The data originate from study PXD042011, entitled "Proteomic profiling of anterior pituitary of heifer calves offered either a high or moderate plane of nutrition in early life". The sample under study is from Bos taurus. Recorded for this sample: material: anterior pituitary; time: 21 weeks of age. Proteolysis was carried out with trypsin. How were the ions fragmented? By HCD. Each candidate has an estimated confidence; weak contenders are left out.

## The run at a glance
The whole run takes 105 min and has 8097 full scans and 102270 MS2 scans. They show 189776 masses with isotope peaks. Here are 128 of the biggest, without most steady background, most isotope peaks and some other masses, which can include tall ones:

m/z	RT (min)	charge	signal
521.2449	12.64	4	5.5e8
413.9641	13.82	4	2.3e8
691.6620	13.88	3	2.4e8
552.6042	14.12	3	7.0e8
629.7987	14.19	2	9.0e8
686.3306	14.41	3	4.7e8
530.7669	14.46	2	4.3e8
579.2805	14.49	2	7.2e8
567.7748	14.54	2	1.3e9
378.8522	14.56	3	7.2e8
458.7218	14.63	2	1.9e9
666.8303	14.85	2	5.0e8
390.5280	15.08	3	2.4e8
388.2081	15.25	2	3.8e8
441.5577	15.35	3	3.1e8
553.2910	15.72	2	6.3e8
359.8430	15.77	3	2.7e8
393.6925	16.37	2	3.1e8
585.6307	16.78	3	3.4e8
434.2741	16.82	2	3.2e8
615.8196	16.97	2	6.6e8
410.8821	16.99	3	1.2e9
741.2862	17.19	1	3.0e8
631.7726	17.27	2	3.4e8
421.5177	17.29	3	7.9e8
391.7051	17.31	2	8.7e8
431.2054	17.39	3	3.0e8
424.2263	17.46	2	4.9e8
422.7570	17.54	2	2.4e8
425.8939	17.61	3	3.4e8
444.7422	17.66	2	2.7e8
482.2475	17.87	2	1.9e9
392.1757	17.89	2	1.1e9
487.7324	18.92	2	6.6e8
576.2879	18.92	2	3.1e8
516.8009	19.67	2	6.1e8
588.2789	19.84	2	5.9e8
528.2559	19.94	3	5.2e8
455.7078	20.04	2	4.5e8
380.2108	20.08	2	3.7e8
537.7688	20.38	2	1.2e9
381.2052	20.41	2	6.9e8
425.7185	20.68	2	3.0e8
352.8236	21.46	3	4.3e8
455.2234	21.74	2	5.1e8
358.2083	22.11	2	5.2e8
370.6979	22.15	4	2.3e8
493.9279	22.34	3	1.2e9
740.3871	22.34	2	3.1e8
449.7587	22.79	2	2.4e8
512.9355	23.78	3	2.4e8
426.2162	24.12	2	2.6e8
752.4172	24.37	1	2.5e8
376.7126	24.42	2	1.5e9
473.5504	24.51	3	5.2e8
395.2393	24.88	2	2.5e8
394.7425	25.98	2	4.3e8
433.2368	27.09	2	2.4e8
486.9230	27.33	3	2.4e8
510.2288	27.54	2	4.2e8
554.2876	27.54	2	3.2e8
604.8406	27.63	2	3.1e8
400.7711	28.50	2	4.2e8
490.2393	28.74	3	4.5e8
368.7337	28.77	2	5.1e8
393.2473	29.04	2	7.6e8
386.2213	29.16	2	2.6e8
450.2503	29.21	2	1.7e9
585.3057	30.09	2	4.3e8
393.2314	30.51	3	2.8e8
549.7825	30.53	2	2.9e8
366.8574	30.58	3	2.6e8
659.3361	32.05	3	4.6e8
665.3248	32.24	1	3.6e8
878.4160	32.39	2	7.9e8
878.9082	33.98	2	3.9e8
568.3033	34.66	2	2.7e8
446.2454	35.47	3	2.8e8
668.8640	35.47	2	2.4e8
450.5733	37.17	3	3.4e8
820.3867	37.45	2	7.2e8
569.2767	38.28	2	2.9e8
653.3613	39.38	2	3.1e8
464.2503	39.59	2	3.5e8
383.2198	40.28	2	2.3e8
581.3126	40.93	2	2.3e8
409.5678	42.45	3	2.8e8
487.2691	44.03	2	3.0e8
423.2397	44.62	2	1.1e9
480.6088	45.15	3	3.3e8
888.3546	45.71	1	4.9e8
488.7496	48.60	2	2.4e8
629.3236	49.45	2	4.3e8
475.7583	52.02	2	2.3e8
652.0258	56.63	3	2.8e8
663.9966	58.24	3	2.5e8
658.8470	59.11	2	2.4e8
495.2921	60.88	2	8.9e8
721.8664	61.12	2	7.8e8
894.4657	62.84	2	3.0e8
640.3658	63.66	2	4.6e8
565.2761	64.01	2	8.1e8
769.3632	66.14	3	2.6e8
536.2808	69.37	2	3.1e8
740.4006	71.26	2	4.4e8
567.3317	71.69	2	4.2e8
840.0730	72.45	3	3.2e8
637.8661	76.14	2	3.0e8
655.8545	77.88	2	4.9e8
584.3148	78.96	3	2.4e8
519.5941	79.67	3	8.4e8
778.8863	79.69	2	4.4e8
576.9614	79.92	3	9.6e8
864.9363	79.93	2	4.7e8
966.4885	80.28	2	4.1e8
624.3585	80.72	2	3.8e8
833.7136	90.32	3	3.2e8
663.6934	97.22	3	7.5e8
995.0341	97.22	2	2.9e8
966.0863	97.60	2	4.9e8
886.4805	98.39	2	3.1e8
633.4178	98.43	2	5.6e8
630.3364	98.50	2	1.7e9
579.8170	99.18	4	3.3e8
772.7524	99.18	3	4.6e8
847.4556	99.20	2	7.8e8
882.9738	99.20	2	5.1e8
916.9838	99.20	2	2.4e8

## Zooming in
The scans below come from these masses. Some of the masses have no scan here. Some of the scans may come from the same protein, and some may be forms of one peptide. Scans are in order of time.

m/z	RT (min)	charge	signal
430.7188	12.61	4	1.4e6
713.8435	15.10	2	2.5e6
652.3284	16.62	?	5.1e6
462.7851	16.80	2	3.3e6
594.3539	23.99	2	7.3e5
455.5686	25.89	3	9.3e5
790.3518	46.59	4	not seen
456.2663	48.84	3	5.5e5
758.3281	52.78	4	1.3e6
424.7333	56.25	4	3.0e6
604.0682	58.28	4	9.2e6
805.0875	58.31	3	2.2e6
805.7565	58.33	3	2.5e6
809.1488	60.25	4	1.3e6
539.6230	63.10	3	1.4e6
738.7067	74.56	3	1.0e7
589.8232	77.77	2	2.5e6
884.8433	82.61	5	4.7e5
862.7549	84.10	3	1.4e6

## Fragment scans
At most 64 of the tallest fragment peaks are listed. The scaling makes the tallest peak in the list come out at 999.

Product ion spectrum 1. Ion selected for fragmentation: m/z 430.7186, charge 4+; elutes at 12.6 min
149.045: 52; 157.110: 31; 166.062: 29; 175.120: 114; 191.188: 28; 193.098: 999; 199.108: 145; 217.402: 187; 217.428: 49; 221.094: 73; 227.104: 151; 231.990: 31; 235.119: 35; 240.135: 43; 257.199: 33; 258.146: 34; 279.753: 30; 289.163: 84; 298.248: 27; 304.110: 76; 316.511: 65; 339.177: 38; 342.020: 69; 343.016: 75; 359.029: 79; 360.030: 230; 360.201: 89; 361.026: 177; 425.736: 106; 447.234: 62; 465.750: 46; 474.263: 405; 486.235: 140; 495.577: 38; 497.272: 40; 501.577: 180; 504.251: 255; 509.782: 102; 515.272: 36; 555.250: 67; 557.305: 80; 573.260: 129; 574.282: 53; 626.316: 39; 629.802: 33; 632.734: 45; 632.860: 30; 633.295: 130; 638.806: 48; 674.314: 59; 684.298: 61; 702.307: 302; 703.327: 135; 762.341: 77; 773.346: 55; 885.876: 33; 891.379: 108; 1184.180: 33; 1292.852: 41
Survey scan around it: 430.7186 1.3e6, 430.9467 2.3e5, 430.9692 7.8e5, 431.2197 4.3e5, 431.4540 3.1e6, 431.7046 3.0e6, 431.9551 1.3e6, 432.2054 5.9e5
Peak annotations:
- y1 +R, 175.12
- y5, 557.31
- y7²⁺ +HR, 425.74
- y8²⁺ +P, 474.26
- y8³⁺, 316.51
- y9²⁺ +A, 509.78
- b4, 486.24
- b5 +S, 573.26
- b6 +E, 702.31
- b7 +A, 773.35
- y1-H2O, 157.11
- y8-NH3²⁺, 465.75
- b3-H2O, 339.18
- b5-H2O, 555.25
- b6-H2O, 684.30
- a6, 674.31
Putative IDs:
#1 ERAESEAPHRPTSPR	99%
From: SH3 domain binding protein 1 (SH3BP1, E1BH11)
Likely also present: GYPEEKKEEEGSANR (4+), giving b2 221.09, y2 289.16, y3 360.20, y4 447.23, y5 504.25, y6 633.30, y7 762.34, y8 891.38

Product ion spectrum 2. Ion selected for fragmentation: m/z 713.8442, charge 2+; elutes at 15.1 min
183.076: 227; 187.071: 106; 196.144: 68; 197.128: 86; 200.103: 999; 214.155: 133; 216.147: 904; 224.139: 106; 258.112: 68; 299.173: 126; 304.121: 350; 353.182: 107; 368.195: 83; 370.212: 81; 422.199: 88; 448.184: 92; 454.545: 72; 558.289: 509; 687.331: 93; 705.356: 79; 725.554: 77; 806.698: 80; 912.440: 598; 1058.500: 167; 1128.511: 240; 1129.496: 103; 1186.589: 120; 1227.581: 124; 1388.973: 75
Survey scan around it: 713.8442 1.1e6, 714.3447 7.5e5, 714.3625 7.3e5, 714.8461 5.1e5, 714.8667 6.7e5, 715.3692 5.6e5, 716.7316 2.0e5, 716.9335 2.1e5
Peak annotations:
- y5, 558.29
- y6 +E, 687.33
- y8 +PQ, 912.44
- y10 +SE, 1128.51
- y11 +V, 1227.58
- b2 +AQ, 200.10
- b3 +V, 299.17
- b2-NH3, 183.08
- b4-H2O, 368.20
Putative IDs:
#1 AQVSEPQEPGQEK	90%
From: Small G protein signaling modulator 2 (SGSM2, A0AAA9S980)

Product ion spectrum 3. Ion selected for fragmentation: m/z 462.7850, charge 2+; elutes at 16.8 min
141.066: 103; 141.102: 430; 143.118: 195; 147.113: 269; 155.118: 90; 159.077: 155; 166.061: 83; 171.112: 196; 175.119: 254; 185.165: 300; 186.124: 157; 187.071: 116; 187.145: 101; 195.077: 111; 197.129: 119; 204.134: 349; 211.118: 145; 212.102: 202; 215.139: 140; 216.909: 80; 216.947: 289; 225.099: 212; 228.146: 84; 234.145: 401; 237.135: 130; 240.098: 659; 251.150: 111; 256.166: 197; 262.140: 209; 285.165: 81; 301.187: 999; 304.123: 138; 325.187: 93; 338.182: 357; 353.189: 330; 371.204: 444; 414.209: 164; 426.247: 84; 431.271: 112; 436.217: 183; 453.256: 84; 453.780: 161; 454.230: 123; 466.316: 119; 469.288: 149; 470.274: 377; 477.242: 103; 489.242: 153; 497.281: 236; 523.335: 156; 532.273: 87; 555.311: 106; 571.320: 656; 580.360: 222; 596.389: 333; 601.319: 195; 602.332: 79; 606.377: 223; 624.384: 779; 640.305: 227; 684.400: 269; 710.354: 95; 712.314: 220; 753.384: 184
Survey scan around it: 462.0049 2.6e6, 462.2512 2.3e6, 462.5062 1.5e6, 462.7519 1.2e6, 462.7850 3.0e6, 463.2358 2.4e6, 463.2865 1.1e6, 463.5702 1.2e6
Peak annotations:
- y1 +K, 147.11
- y2 +G, 204.13
- y3 +P, 301.19
- b2 +PV, 197.13
- b5 +ARV, 523.34
- b6 +T, 624.38
- y2-H2O, 186.12
- b6-H2O, 606.38
- a6, 596.39
- p-H2O²⁺, 453.78
Putative IDs:
#1 PVARVTPGK	98%
From: Bardet-Biedl syndrome 1 (BBS1, A0AAA9RX20)

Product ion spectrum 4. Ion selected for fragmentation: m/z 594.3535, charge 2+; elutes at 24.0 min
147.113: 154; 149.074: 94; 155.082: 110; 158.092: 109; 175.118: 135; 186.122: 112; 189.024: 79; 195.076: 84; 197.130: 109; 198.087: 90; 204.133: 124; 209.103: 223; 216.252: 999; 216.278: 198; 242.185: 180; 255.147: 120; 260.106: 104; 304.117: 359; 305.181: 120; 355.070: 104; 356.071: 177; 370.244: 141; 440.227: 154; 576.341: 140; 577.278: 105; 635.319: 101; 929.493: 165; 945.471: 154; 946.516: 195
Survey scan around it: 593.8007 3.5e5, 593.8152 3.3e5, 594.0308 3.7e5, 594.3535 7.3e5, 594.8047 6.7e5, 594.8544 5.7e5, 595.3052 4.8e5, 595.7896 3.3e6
Peak annotations:
- y1 +K, 147.11
- y2 +G, 204.13
- y3 +T, 305.18
- y6 +GTL, 576.34
- y9 +QEL, 946.52
- b2 +LK, 242.19
- b3 +Q, 370.24
- y2-H2O, 186.12
- y9-NH3, 929.49
Putative IDs:
#1 LKQELGTLTGK	99%
From: Optineurin (OPTN, Q3ZC32)

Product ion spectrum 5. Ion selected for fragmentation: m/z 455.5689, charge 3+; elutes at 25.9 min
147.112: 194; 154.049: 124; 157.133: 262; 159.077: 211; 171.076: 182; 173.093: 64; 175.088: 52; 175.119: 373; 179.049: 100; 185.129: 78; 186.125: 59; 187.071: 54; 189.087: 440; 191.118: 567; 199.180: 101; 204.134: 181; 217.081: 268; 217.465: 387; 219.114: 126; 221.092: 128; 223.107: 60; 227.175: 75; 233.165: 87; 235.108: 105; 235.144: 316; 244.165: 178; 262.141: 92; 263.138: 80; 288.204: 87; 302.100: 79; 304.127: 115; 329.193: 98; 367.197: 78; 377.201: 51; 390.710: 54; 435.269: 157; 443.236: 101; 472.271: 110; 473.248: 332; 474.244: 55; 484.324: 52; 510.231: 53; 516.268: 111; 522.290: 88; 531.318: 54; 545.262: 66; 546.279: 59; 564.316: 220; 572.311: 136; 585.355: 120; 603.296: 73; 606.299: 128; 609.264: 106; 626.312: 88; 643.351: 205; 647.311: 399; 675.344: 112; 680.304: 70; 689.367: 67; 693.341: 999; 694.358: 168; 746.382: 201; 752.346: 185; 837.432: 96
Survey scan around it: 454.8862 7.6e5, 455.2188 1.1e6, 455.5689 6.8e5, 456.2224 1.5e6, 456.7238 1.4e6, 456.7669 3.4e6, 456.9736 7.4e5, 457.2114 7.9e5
Peak annotations:
- y1 +R, 175.12
- y4 +PNS, 473.25
- y5 +V, 572.31
- y6 +A, 643.35
- y7²⁺ +H, 390.71
- y8 +G, 837.43
- y12²⁺, 626.31
- b2 +LA, 185.13
- a2, 157.13
Putative IDs:
#1 LADDLGHAVPNSR	99%
From: Large ribosomal subunit protein mL50 (MRPL50, Q2KI49)

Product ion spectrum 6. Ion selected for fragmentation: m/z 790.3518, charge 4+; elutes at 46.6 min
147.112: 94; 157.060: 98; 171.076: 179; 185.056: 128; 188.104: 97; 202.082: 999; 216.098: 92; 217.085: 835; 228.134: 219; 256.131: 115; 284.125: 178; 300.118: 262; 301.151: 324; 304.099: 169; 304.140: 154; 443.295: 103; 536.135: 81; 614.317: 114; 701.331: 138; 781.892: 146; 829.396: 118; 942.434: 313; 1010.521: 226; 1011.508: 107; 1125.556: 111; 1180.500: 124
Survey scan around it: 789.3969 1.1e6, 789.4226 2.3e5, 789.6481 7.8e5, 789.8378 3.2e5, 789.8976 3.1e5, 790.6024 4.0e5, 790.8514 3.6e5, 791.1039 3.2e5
Peak annotations:
- y1 +K, 147.11
- y4 +APK, 443.30
- y20²⁺, 1180.50
- b2 +SN, 202.08
- b3 +V, 301.15
- b2-NH3, 185.06
- b3-NH3, 284.13
- SPD internal, 300.12
Putative IDs:
#1 SNVQSPDATEEDFTSHIESEEMHDAPKK	60%
From: Osteopontin (SPP1, P31096), if the peptide is right

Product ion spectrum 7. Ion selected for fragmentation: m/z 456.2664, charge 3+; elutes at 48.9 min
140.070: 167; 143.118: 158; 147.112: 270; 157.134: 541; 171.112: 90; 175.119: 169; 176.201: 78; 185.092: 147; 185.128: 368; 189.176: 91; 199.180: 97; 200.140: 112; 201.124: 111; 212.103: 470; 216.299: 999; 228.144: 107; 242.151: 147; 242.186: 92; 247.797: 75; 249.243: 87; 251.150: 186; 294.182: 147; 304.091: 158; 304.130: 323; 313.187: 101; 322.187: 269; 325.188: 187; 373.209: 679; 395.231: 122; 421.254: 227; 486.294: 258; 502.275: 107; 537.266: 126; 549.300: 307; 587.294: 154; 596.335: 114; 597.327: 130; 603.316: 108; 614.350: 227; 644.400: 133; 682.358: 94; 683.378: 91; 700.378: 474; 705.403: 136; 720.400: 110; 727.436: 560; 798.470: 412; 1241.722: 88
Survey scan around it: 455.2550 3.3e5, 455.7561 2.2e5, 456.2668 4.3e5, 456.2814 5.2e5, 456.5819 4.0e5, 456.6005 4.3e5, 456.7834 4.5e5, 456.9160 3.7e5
Peak annotations:
- y1 +K, 147.11
- y2 +F, 294.18
- y3 +T, 395.23
- y5 +GP, 549.30
- b2 +LH, 251.15
- b3 +A, 322.19
- b4 +V, 421.25
- b7 +VQG, 705.40
Putative IDs:
#1 LHAVVQGLGPTFK	99%
From: Bardet-Biedl syndrome 1 (BBS1, A0AAA9RX20)

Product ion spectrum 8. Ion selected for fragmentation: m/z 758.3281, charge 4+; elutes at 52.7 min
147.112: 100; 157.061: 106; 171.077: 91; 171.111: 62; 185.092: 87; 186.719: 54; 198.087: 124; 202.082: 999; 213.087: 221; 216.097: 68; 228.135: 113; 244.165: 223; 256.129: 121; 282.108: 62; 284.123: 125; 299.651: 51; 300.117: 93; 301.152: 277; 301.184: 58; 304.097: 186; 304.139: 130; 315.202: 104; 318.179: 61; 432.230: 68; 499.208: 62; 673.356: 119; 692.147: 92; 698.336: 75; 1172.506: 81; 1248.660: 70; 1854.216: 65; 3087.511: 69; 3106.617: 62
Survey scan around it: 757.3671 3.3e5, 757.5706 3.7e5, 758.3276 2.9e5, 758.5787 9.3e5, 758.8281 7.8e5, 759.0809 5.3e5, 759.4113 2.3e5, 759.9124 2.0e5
Peak annotations:
- y1 +K, 147.11
- y2 +P, 244.17
- y3 +A, 315.20
- y6 +MHD, 698.34
- y10, 1172.51
- b2 +SN, 202.08
- b3 +V, 301.15
- b3-NH3, 284.12
- b5-NH3, 499.21
- SP internal, 185.09
- QS-H2O internal, 198.09
- PD internal, 213.09
- QS internal, 216.10
- VQ internal, 228.14
- SPD-H2O internal, 282.11
- SPD internal, 300.12
Putative IDs:
#1 SNVQSPDATEEDFTSHIESEEMHDAPK	90%
From: Osteopontin (SPP1, P31096)

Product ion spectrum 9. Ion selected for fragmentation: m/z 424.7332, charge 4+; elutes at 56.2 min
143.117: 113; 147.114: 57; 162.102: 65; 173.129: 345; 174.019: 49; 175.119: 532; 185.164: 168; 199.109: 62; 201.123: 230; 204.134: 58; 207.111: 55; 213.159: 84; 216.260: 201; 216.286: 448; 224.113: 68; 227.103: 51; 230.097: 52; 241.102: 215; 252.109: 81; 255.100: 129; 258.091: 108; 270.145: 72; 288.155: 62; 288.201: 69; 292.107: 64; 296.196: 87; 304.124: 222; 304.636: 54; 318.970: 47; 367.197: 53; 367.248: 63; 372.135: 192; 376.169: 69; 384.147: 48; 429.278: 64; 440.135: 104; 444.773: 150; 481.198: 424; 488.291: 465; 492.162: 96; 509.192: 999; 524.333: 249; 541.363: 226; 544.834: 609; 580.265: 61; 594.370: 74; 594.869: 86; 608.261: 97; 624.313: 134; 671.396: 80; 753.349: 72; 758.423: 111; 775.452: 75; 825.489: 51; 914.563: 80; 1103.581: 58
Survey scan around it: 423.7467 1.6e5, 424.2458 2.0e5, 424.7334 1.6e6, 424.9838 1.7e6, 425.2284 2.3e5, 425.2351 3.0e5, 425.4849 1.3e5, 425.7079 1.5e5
Peak annotations:
- y1 +R, 175.12
- y4 +PIR, 541.36
- y6 +SF, 775.45
- y7²⁺ +L, 444.77
- y8²⁺ +S, 488.29
- y9²⁺ +L, 544.83
- y10²⁺ +V, 594.37
- b2 +PC(+57.02), 258.09
- b3 +N, 372.14
- b4 +H, 509.19
- b4²⁺, 255.10
- b5 +V, 608.26
- b5²⁺, 304.64
- y4-NH3, 524.33
- y5-NH3, 671.40
- y6-NH3, 758.42
- b4-NH3, 492.16
- a2, 230.10
- a4, 481.20
- a5, 580.27
- LS-CO internal, 173.13
- VL-CO internal, 185.16
- LS internal, 201.12
- VL internal, 213.16
- NH-CO internal, 224.11
- NH internal, 252.11
- SLS-H2O internal, 270.15
- SLS internal, 288.16
- PIR internal, 367.25
- y10²⁺ isotope, 594.87
Putative IDs:
#1 PC(+57.02)NHVLSLSFPIRR	99%
From: Glutamate dehydrogenase 1, mitochondrial (GLUD1, P00366)

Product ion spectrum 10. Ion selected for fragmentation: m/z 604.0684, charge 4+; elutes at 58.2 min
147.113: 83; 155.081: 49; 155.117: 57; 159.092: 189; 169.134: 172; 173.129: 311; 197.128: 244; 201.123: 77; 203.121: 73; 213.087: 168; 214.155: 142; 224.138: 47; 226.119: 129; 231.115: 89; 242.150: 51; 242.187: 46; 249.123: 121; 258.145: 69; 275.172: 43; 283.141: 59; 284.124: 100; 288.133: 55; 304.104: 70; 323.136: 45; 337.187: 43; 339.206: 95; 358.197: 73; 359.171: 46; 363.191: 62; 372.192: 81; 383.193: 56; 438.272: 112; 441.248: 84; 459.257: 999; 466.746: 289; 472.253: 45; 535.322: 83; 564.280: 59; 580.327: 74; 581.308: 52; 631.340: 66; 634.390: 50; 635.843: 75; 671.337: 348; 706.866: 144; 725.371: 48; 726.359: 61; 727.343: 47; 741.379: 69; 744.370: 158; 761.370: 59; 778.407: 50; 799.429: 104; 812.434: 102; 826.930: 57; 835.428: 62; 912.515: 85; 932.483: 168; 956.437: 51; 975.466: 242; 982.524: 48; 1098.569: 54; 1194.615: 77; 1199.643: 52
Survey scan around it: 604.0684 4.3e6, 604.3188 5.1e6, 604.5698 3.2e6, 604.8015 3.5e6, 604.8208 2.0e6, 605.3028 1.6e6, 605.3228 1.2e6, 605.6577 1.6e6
Peak annotations:
- y1 +K, 147.11
- y2 +Q, 275.17
- y4 +PS, 459.26
- y6 +PD, 671.34
- y7 +K, 799.43
- y8 +L, 912.52
- y10 +TW, 1199.64
- y11²⁺ +A, 635.84
- y14²⁺ +DAV, 778.41
- y15²⁺ +P, 826.93
- b2 +QL, 242.15
- y2-NH3, 258.15
- y4-H2O, 441.25
- b2-H2O, 224.14
- b5-NH3, 581.31
- b6-NH3, 744.37
- b6-H2O²⁺, 372.19
- a2, 214.16
- PD internal, 213.09
- LK internal, 242.19
- PDA internal, 284.12
- TW internal, 288.13
- ATW internal, 359.17
- PDAV internal, 383.19
- ATWL internal, 472.25
- immonium W, 159.09
Putative IDs:
#1 QLNNKYPDAVATWLKPDPSQK	99%
From: Osteopontin (SPP1, P31096) (or a close relative)

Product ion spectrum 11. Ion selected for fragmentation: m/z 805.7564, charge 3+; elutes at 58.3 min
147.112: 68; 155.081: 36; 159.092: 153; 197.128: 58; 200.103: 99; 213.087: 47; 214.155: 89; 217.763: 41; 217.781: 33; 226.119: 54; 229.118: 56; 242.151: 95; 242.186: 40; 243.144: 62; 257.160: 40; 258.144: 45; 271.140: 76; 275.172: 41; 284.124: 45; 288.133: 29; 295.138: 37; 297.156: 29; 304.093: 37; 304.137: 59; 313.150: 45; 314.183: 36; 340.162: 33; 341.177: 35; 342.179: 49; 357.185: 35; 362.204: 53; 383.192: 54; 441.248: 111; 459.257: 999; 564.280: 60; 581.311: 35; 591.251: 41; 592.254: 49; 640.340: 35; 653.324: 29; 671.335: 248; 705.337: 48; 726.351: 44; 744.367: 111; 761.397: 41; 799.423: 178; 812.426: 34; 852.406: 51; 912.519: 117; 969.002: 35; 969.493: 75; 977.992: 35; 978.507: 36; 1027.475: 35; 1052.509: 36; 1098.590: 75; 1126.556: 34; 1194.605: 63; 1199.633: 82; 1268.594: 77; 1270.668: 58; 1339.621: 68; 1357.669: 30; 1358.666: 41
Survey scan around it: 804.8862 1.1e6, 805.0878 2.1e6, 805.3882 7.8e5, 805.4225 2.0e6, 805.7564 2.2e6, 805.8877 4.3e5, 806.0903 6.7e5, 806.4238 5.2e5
Peak annotations:
- y1 +K, 147.11
- y2 +Q, 275.17
- y3 +S, 362.20
- y4 +P, 459.26
- y6 +PD, 671.34
- y7 +K, 799.42
- y8 +L, 912.52
- y9 +W, 1098.59
- y10 +T, 1199.63
- y11 +A, 1270.67
- b2 +QL, 242.15
- b6, 761.40
- b17²⁺, 977.99
- y2-H2O, 257.16
- y2-NH3, 258.14
- y4-H2O, 441.25
- y6-H2O, 653.32
- b5-NH3, 581.31
- b6-NH3, 744.37
- b9-NH3, 1027.48
- b10-NH3, 1126.56
- b17-H2O²⁺, 969.00
- b17-NH3²⁺, 969.49
- a2, 214.16
- PD internal, 213.09
- LK internal, 242.19
- NK internal, 243.14
- PDA internal, 284.12
- TW internal, 288.13
- PSQ-H2O internal, 295.14
- PSQ internal, 313.15
- LNN internal, 342.18
- NNK internal, 357.19
- PDAV internal, 383.19
- immonium W, 159.09
Putative IDs:
#1 QLNNKYPDAVATWLKPDPSQK via the M+2 peak	99%
From: Osteopontin (SPP1, P31096) (or a close relative)

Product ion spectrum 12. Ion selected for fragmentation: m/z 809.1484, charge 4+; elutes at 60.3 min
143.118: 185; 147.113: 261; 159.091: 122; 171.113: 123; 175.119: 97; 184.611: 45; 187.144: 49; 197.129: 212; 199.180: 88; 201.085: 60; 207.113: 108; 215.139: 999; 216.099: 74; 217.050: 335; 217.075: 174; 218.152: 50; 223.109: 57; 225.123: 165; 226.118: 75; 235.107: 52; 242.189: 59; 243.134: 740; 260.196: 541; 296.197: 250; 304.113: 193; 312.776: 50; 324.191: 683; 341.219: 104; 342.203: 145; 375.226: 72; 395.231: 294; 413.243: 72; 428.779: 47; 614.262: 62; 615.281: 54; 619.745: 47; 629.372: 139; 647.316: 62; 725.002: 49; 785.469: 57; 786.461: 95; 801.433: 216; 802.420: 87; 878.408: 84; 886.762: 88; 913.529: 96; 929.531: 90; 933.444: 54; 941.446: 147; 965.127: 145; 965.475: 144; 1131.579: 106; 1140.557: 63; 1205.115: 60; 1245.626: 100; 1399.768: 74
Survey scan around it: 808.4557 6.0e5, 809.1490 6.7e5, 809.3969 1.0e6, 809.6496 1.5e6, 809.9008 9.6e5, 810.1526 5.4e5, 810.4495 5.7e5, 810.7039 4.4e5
Peak annotations:
- y1 +K, 147.11
- y2 +I, 260.20
- y3 +D, 375.23
- y7, 801.43
- y8 +K, 929.53
- y10 +SD, 1131.58
- y11 +N, 1245.63
- y17²⁺, 965.48
- y20²⁺ +PRP, 1140.56
- y23³⁺ +SQY, 886.76
- b2 +EL, 243.13
- b3 +V, 342.20
- b4 +A, 413.24
- b2-H2O, 225.12
- b3-H2O, 324.19
- b4-H2O, 395.23
- a2, 215.14
- VA-CO internal, 143.12
- VA internal, 171.11
- AY-CO internal, 207.11
- SQ internal, 216.10
- PQ internal, 226.12
- AY internal, 235.11
- immonium W, 159.09
Putative IDs:
#1 ELVAYSQYPRPADSPQWNSDKPSLEDIK	90%
From: Iduronate 2-sulfatase (IDS, A0AAA9SE69)

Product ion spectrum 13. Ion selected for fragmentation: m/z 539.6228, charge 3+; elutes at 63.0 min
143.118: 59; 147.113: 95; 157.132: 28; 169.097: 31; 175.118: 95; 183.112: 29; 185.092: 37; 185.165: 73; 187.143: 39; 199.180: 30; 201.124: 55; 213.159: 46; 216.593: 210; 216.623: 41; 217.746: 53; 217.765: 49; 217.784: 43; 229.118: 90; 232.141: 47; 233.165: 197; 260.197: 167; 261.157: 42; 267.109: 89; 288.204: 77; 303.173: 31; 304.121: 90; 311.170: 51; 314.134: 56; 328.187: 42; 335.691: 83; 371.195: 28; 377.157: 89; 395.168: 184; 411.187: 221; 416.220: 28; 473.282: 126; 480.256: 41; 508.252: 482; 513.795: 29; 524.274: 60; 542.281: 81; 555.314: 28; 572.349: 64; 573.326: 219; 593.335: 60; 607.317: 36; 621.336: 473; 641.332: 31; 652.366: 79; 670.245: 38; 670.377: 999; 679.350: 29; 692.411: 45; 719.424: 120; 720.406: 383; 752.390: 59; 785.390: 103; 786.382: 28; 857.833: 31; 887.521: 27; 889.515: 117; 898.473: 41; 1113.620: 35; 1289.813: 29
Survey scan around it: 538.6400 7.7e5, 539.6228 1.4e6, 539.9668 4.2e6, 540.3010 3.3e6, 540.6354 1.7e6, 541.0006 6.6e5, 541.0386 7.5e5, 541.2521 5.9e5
Peak annotations:
- y1 +R, 175.12
- y2 +Q, 303.17
- y4 +GL, 473.28
- y5 +V, 572.35
- y6 +F, 719.42
- y8 +GI, 889.52
- y9²⁺ +H, 513.80
- y10 +S, 1113.62
- y13²⁺ +FNE, 752.39
- b2 +LF, 261.16
- y5-NH3, 555.31
- a2, 233.17
Putative IDs:
#1 LFNESHGIFVGLQR	90%
From: Nuclear pore complex protein Nup85 (NUP85, Q3ZC98)
Likely also present: HEQILVLDPPTDLK (3+), giving y1 147.11, y2 260.20, b2 267.11, b3 395.17, b4 508.25, y5 573.33, b5 621.34, y6 670.38, b6 720.41

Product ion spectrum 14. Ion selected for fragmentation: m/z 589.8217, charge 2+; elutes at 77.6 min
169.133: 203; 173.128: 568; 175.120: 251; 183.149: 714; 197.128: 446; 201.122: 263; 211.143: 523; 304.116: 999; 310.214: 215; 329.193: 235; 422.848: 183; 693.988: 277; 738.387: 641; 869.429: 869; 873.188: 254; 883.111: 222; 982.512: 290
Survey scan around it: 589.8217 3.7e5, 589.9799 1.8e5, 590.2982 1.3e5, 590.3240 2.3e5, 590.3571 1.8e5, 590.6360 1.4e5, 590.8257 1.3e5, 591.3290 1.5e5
Peak annotations:
- y1 +R, 175.12
- y3 +PG, 329.19
- y6 +FYV, 738.39
- y7 +M, 869.43
- y8 +L, 982.51
- b2 +VP, 197.13
- b3 +L, 310.21
- a2, 169.13
- PL-CO internal, 183.15
- PL internal, 211.14
Putative IDs:
#1 VPLMFYVPGR	99%
From: Iduronate 2-sulfatase (IDS, A0AAA9SE69)

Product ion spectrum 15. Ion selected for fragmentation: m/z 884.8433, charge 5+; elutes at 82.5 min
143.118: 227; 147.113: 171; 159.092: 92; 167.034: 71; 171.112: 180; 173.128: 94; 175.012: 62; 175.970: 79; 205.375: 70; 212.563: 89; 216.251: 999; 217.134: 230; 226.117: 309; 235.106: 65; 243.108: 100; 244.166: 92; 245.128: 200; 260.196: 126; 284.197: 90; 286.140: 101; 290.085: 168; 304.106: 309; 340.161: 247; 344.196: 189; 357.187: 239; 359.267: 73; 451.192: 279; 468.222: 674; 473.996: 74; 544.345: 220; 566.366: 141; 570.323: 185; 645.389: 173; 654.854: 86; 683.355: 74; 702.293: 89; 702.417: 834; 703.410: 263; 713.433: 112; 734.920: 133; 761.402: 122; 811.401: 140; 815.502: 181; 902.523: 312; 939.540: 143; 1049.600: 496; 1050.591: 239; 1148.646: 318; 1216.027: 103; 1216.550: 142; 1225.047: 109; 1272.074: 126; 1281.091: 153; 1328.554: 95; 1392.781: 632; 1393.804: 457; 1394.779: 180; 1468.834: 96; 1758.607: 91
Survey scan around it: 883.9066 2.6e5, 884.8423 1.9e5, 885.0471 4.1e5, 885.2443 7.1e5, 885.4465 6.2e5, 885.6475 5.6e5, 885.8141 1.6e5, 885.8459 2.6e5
Peak annotations:
- y1 +K, 147.11
- y2 +I, 260.20
- y3 +V, 359.27
- y4²⁺ +Q, 244.17
- y5 +G, 544.35
- y6 +T, 645.39
- y7 +G, 702.42
- y8 +L, 815.50
- y9 +S, 902.52
- y10 +F, 1049.60
- y11 +V, 1148.65
- y13 +PF, 1392.78
- b23²⁺, 1281.09
- b22-NH3²⁺, 1216.03
- b23-H2O²⁺, 1272.07
- PQN internal, 340.16
- PFV internal, 344.20
- PQNQ internal, 468.22
Putative IDs:
#1 KGDVLHMHYTGKLEDGTEFDSSLPQNQPFVFSLGTGQVIK	90%
From: Peptidyl-prolyl cis-trans isomerase FKBP2 (FKBP2, Q32PA9)

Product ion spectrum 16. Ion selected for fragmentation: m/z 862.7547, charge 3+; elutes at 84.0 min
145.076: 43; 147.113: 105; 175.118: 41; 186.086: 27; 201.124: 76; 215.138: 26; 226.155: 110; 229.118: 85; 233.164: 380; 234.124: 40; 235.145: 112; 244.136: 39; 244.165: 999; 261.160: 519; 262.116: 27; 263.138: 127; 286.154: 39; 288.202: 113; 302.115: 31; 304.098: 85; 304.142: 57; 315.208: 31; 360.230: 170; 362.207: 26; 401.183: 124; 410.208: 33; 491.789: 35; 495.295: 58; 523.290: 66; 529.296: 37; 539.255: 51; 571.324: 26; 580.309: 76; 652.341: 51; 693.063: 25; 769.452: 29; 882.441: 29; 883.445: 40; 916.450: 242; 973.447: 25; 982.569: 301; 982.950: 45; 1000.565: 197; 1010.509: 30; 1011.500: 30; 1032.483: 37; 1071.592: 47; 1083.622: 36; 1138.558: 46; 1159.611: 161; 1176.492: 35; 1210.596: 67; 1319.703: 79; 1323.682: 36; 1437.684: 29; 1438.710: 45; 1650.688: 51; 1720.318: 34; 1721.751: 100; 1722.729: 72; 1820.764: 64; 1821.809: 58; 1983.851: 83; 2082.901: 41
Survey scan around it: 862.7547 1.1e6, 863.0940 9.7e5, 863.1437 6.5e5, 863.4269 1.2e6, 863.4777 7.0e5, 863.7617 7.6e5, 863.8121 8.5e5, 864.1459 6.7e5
Peak annotations:
- y1 +K, 147.11
- y2 +P, 244.17
- y5 +GID, 529.30
- y10, 1159.61
- y10²⁺, 580.31
- y17²⁺, 982.95
- y18²⁺ +V, 1032.48
- b2 +FL, 261.16
- b3 +V, 360.23
- b4 +Y, 523.29
- y2-H2O, 226.16
- a2, 233.16
- a4, 495.30
- AN internal, 186.09
- ID-CO internal, 201.12
- ID internal, 229.12
- NF-CO internal, 234.12
- VY-CO internal, 235.15
- NF internal, 262.12
- VY internal, 263.14
- VYV internal, 362.21
Putative IDs:
#1 FLVYVANFDENDPRTFEGIDPK	90%
From: Rab GDP dissociation inhibitor beta (GDI2, P50397)

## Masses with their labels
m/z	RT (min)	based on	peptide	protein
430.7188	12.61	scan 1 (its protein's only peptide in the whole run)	ERAESEAPHRPTSPR	SH3BP1 (rests on one peptide)
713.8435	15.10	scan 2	AQVSEPQEPGQEK	SGSM2
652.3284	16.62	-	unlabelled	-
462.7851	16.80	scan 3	PVARVTPGK	BBS1
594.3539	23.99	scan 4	LKQELGTLTGK	OPTN
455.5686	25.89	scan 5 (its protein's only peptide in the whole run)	LADDLGHAVPNSR	MRPL50 (rests on one peptide)
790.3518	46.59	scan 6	SNVQSPDATEEDFTSHIESEEMHDAPKK (uncertain)	SPP1, if the peptide is right
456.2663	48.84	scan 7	LHAVVQGLGPTFK	BBS1
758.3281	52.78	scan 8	SNVQSPDATEEDFTSHIESEEMHDAPK	SPP1
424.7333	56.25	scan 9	PC(+57.02)NHVLSLSFPIRR	GLUD1
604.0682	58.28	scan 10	QLNNKYPDAVATWLKPDPSQK	SPP1 (or a close relative)
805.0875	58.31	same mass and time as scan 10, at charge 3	QLNNKYPDAVATWLKPDPSQK	SPP1 (or a close relative)
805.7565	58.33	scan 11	QLNNKYPDAVATWLKPDPSQK via the M+2 peak	SPP1 (or a close relative)
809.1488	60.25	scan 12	ELVAYSQYPRPADSPQWNSDKPSLEDIK	IDS
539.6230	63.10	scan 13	LFNESHGIFVGLQR	NUP85
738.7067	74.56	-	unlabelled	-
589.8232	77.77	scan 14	VPLMFYVPGR	IDS
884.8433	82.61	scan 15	KGDVLHMHYTGKLEDGTEFDSSLPQNQPFVFSLGTGQVIK	FKBP2
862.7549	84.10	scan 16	FLVYVANFDENDPRTFEGIDPK	GDI2

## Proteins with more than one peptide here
- Scans 3 and 7: 2 peptides of Bardet-Biedl syndrome 1 (BBS1, A0AAA9RX20). These scans cover residues 67-75 and 563-575 of its 668 residues.
- Scans 8, 10 and 11: 2 peptides of Osteopontin (SPP1, P31096). These scans cover residues 31-51 and 170-196 of its 278 residues. 1 of the peptides could also come from a close relative. Scan 6 may belong here too.
- Scans 12 and 14: 2 peptides of Iduronate 2-sulfatase (IDS, A0AAA9SE69). These scans cover residues 354-363 and 456-483 of its 547 residues.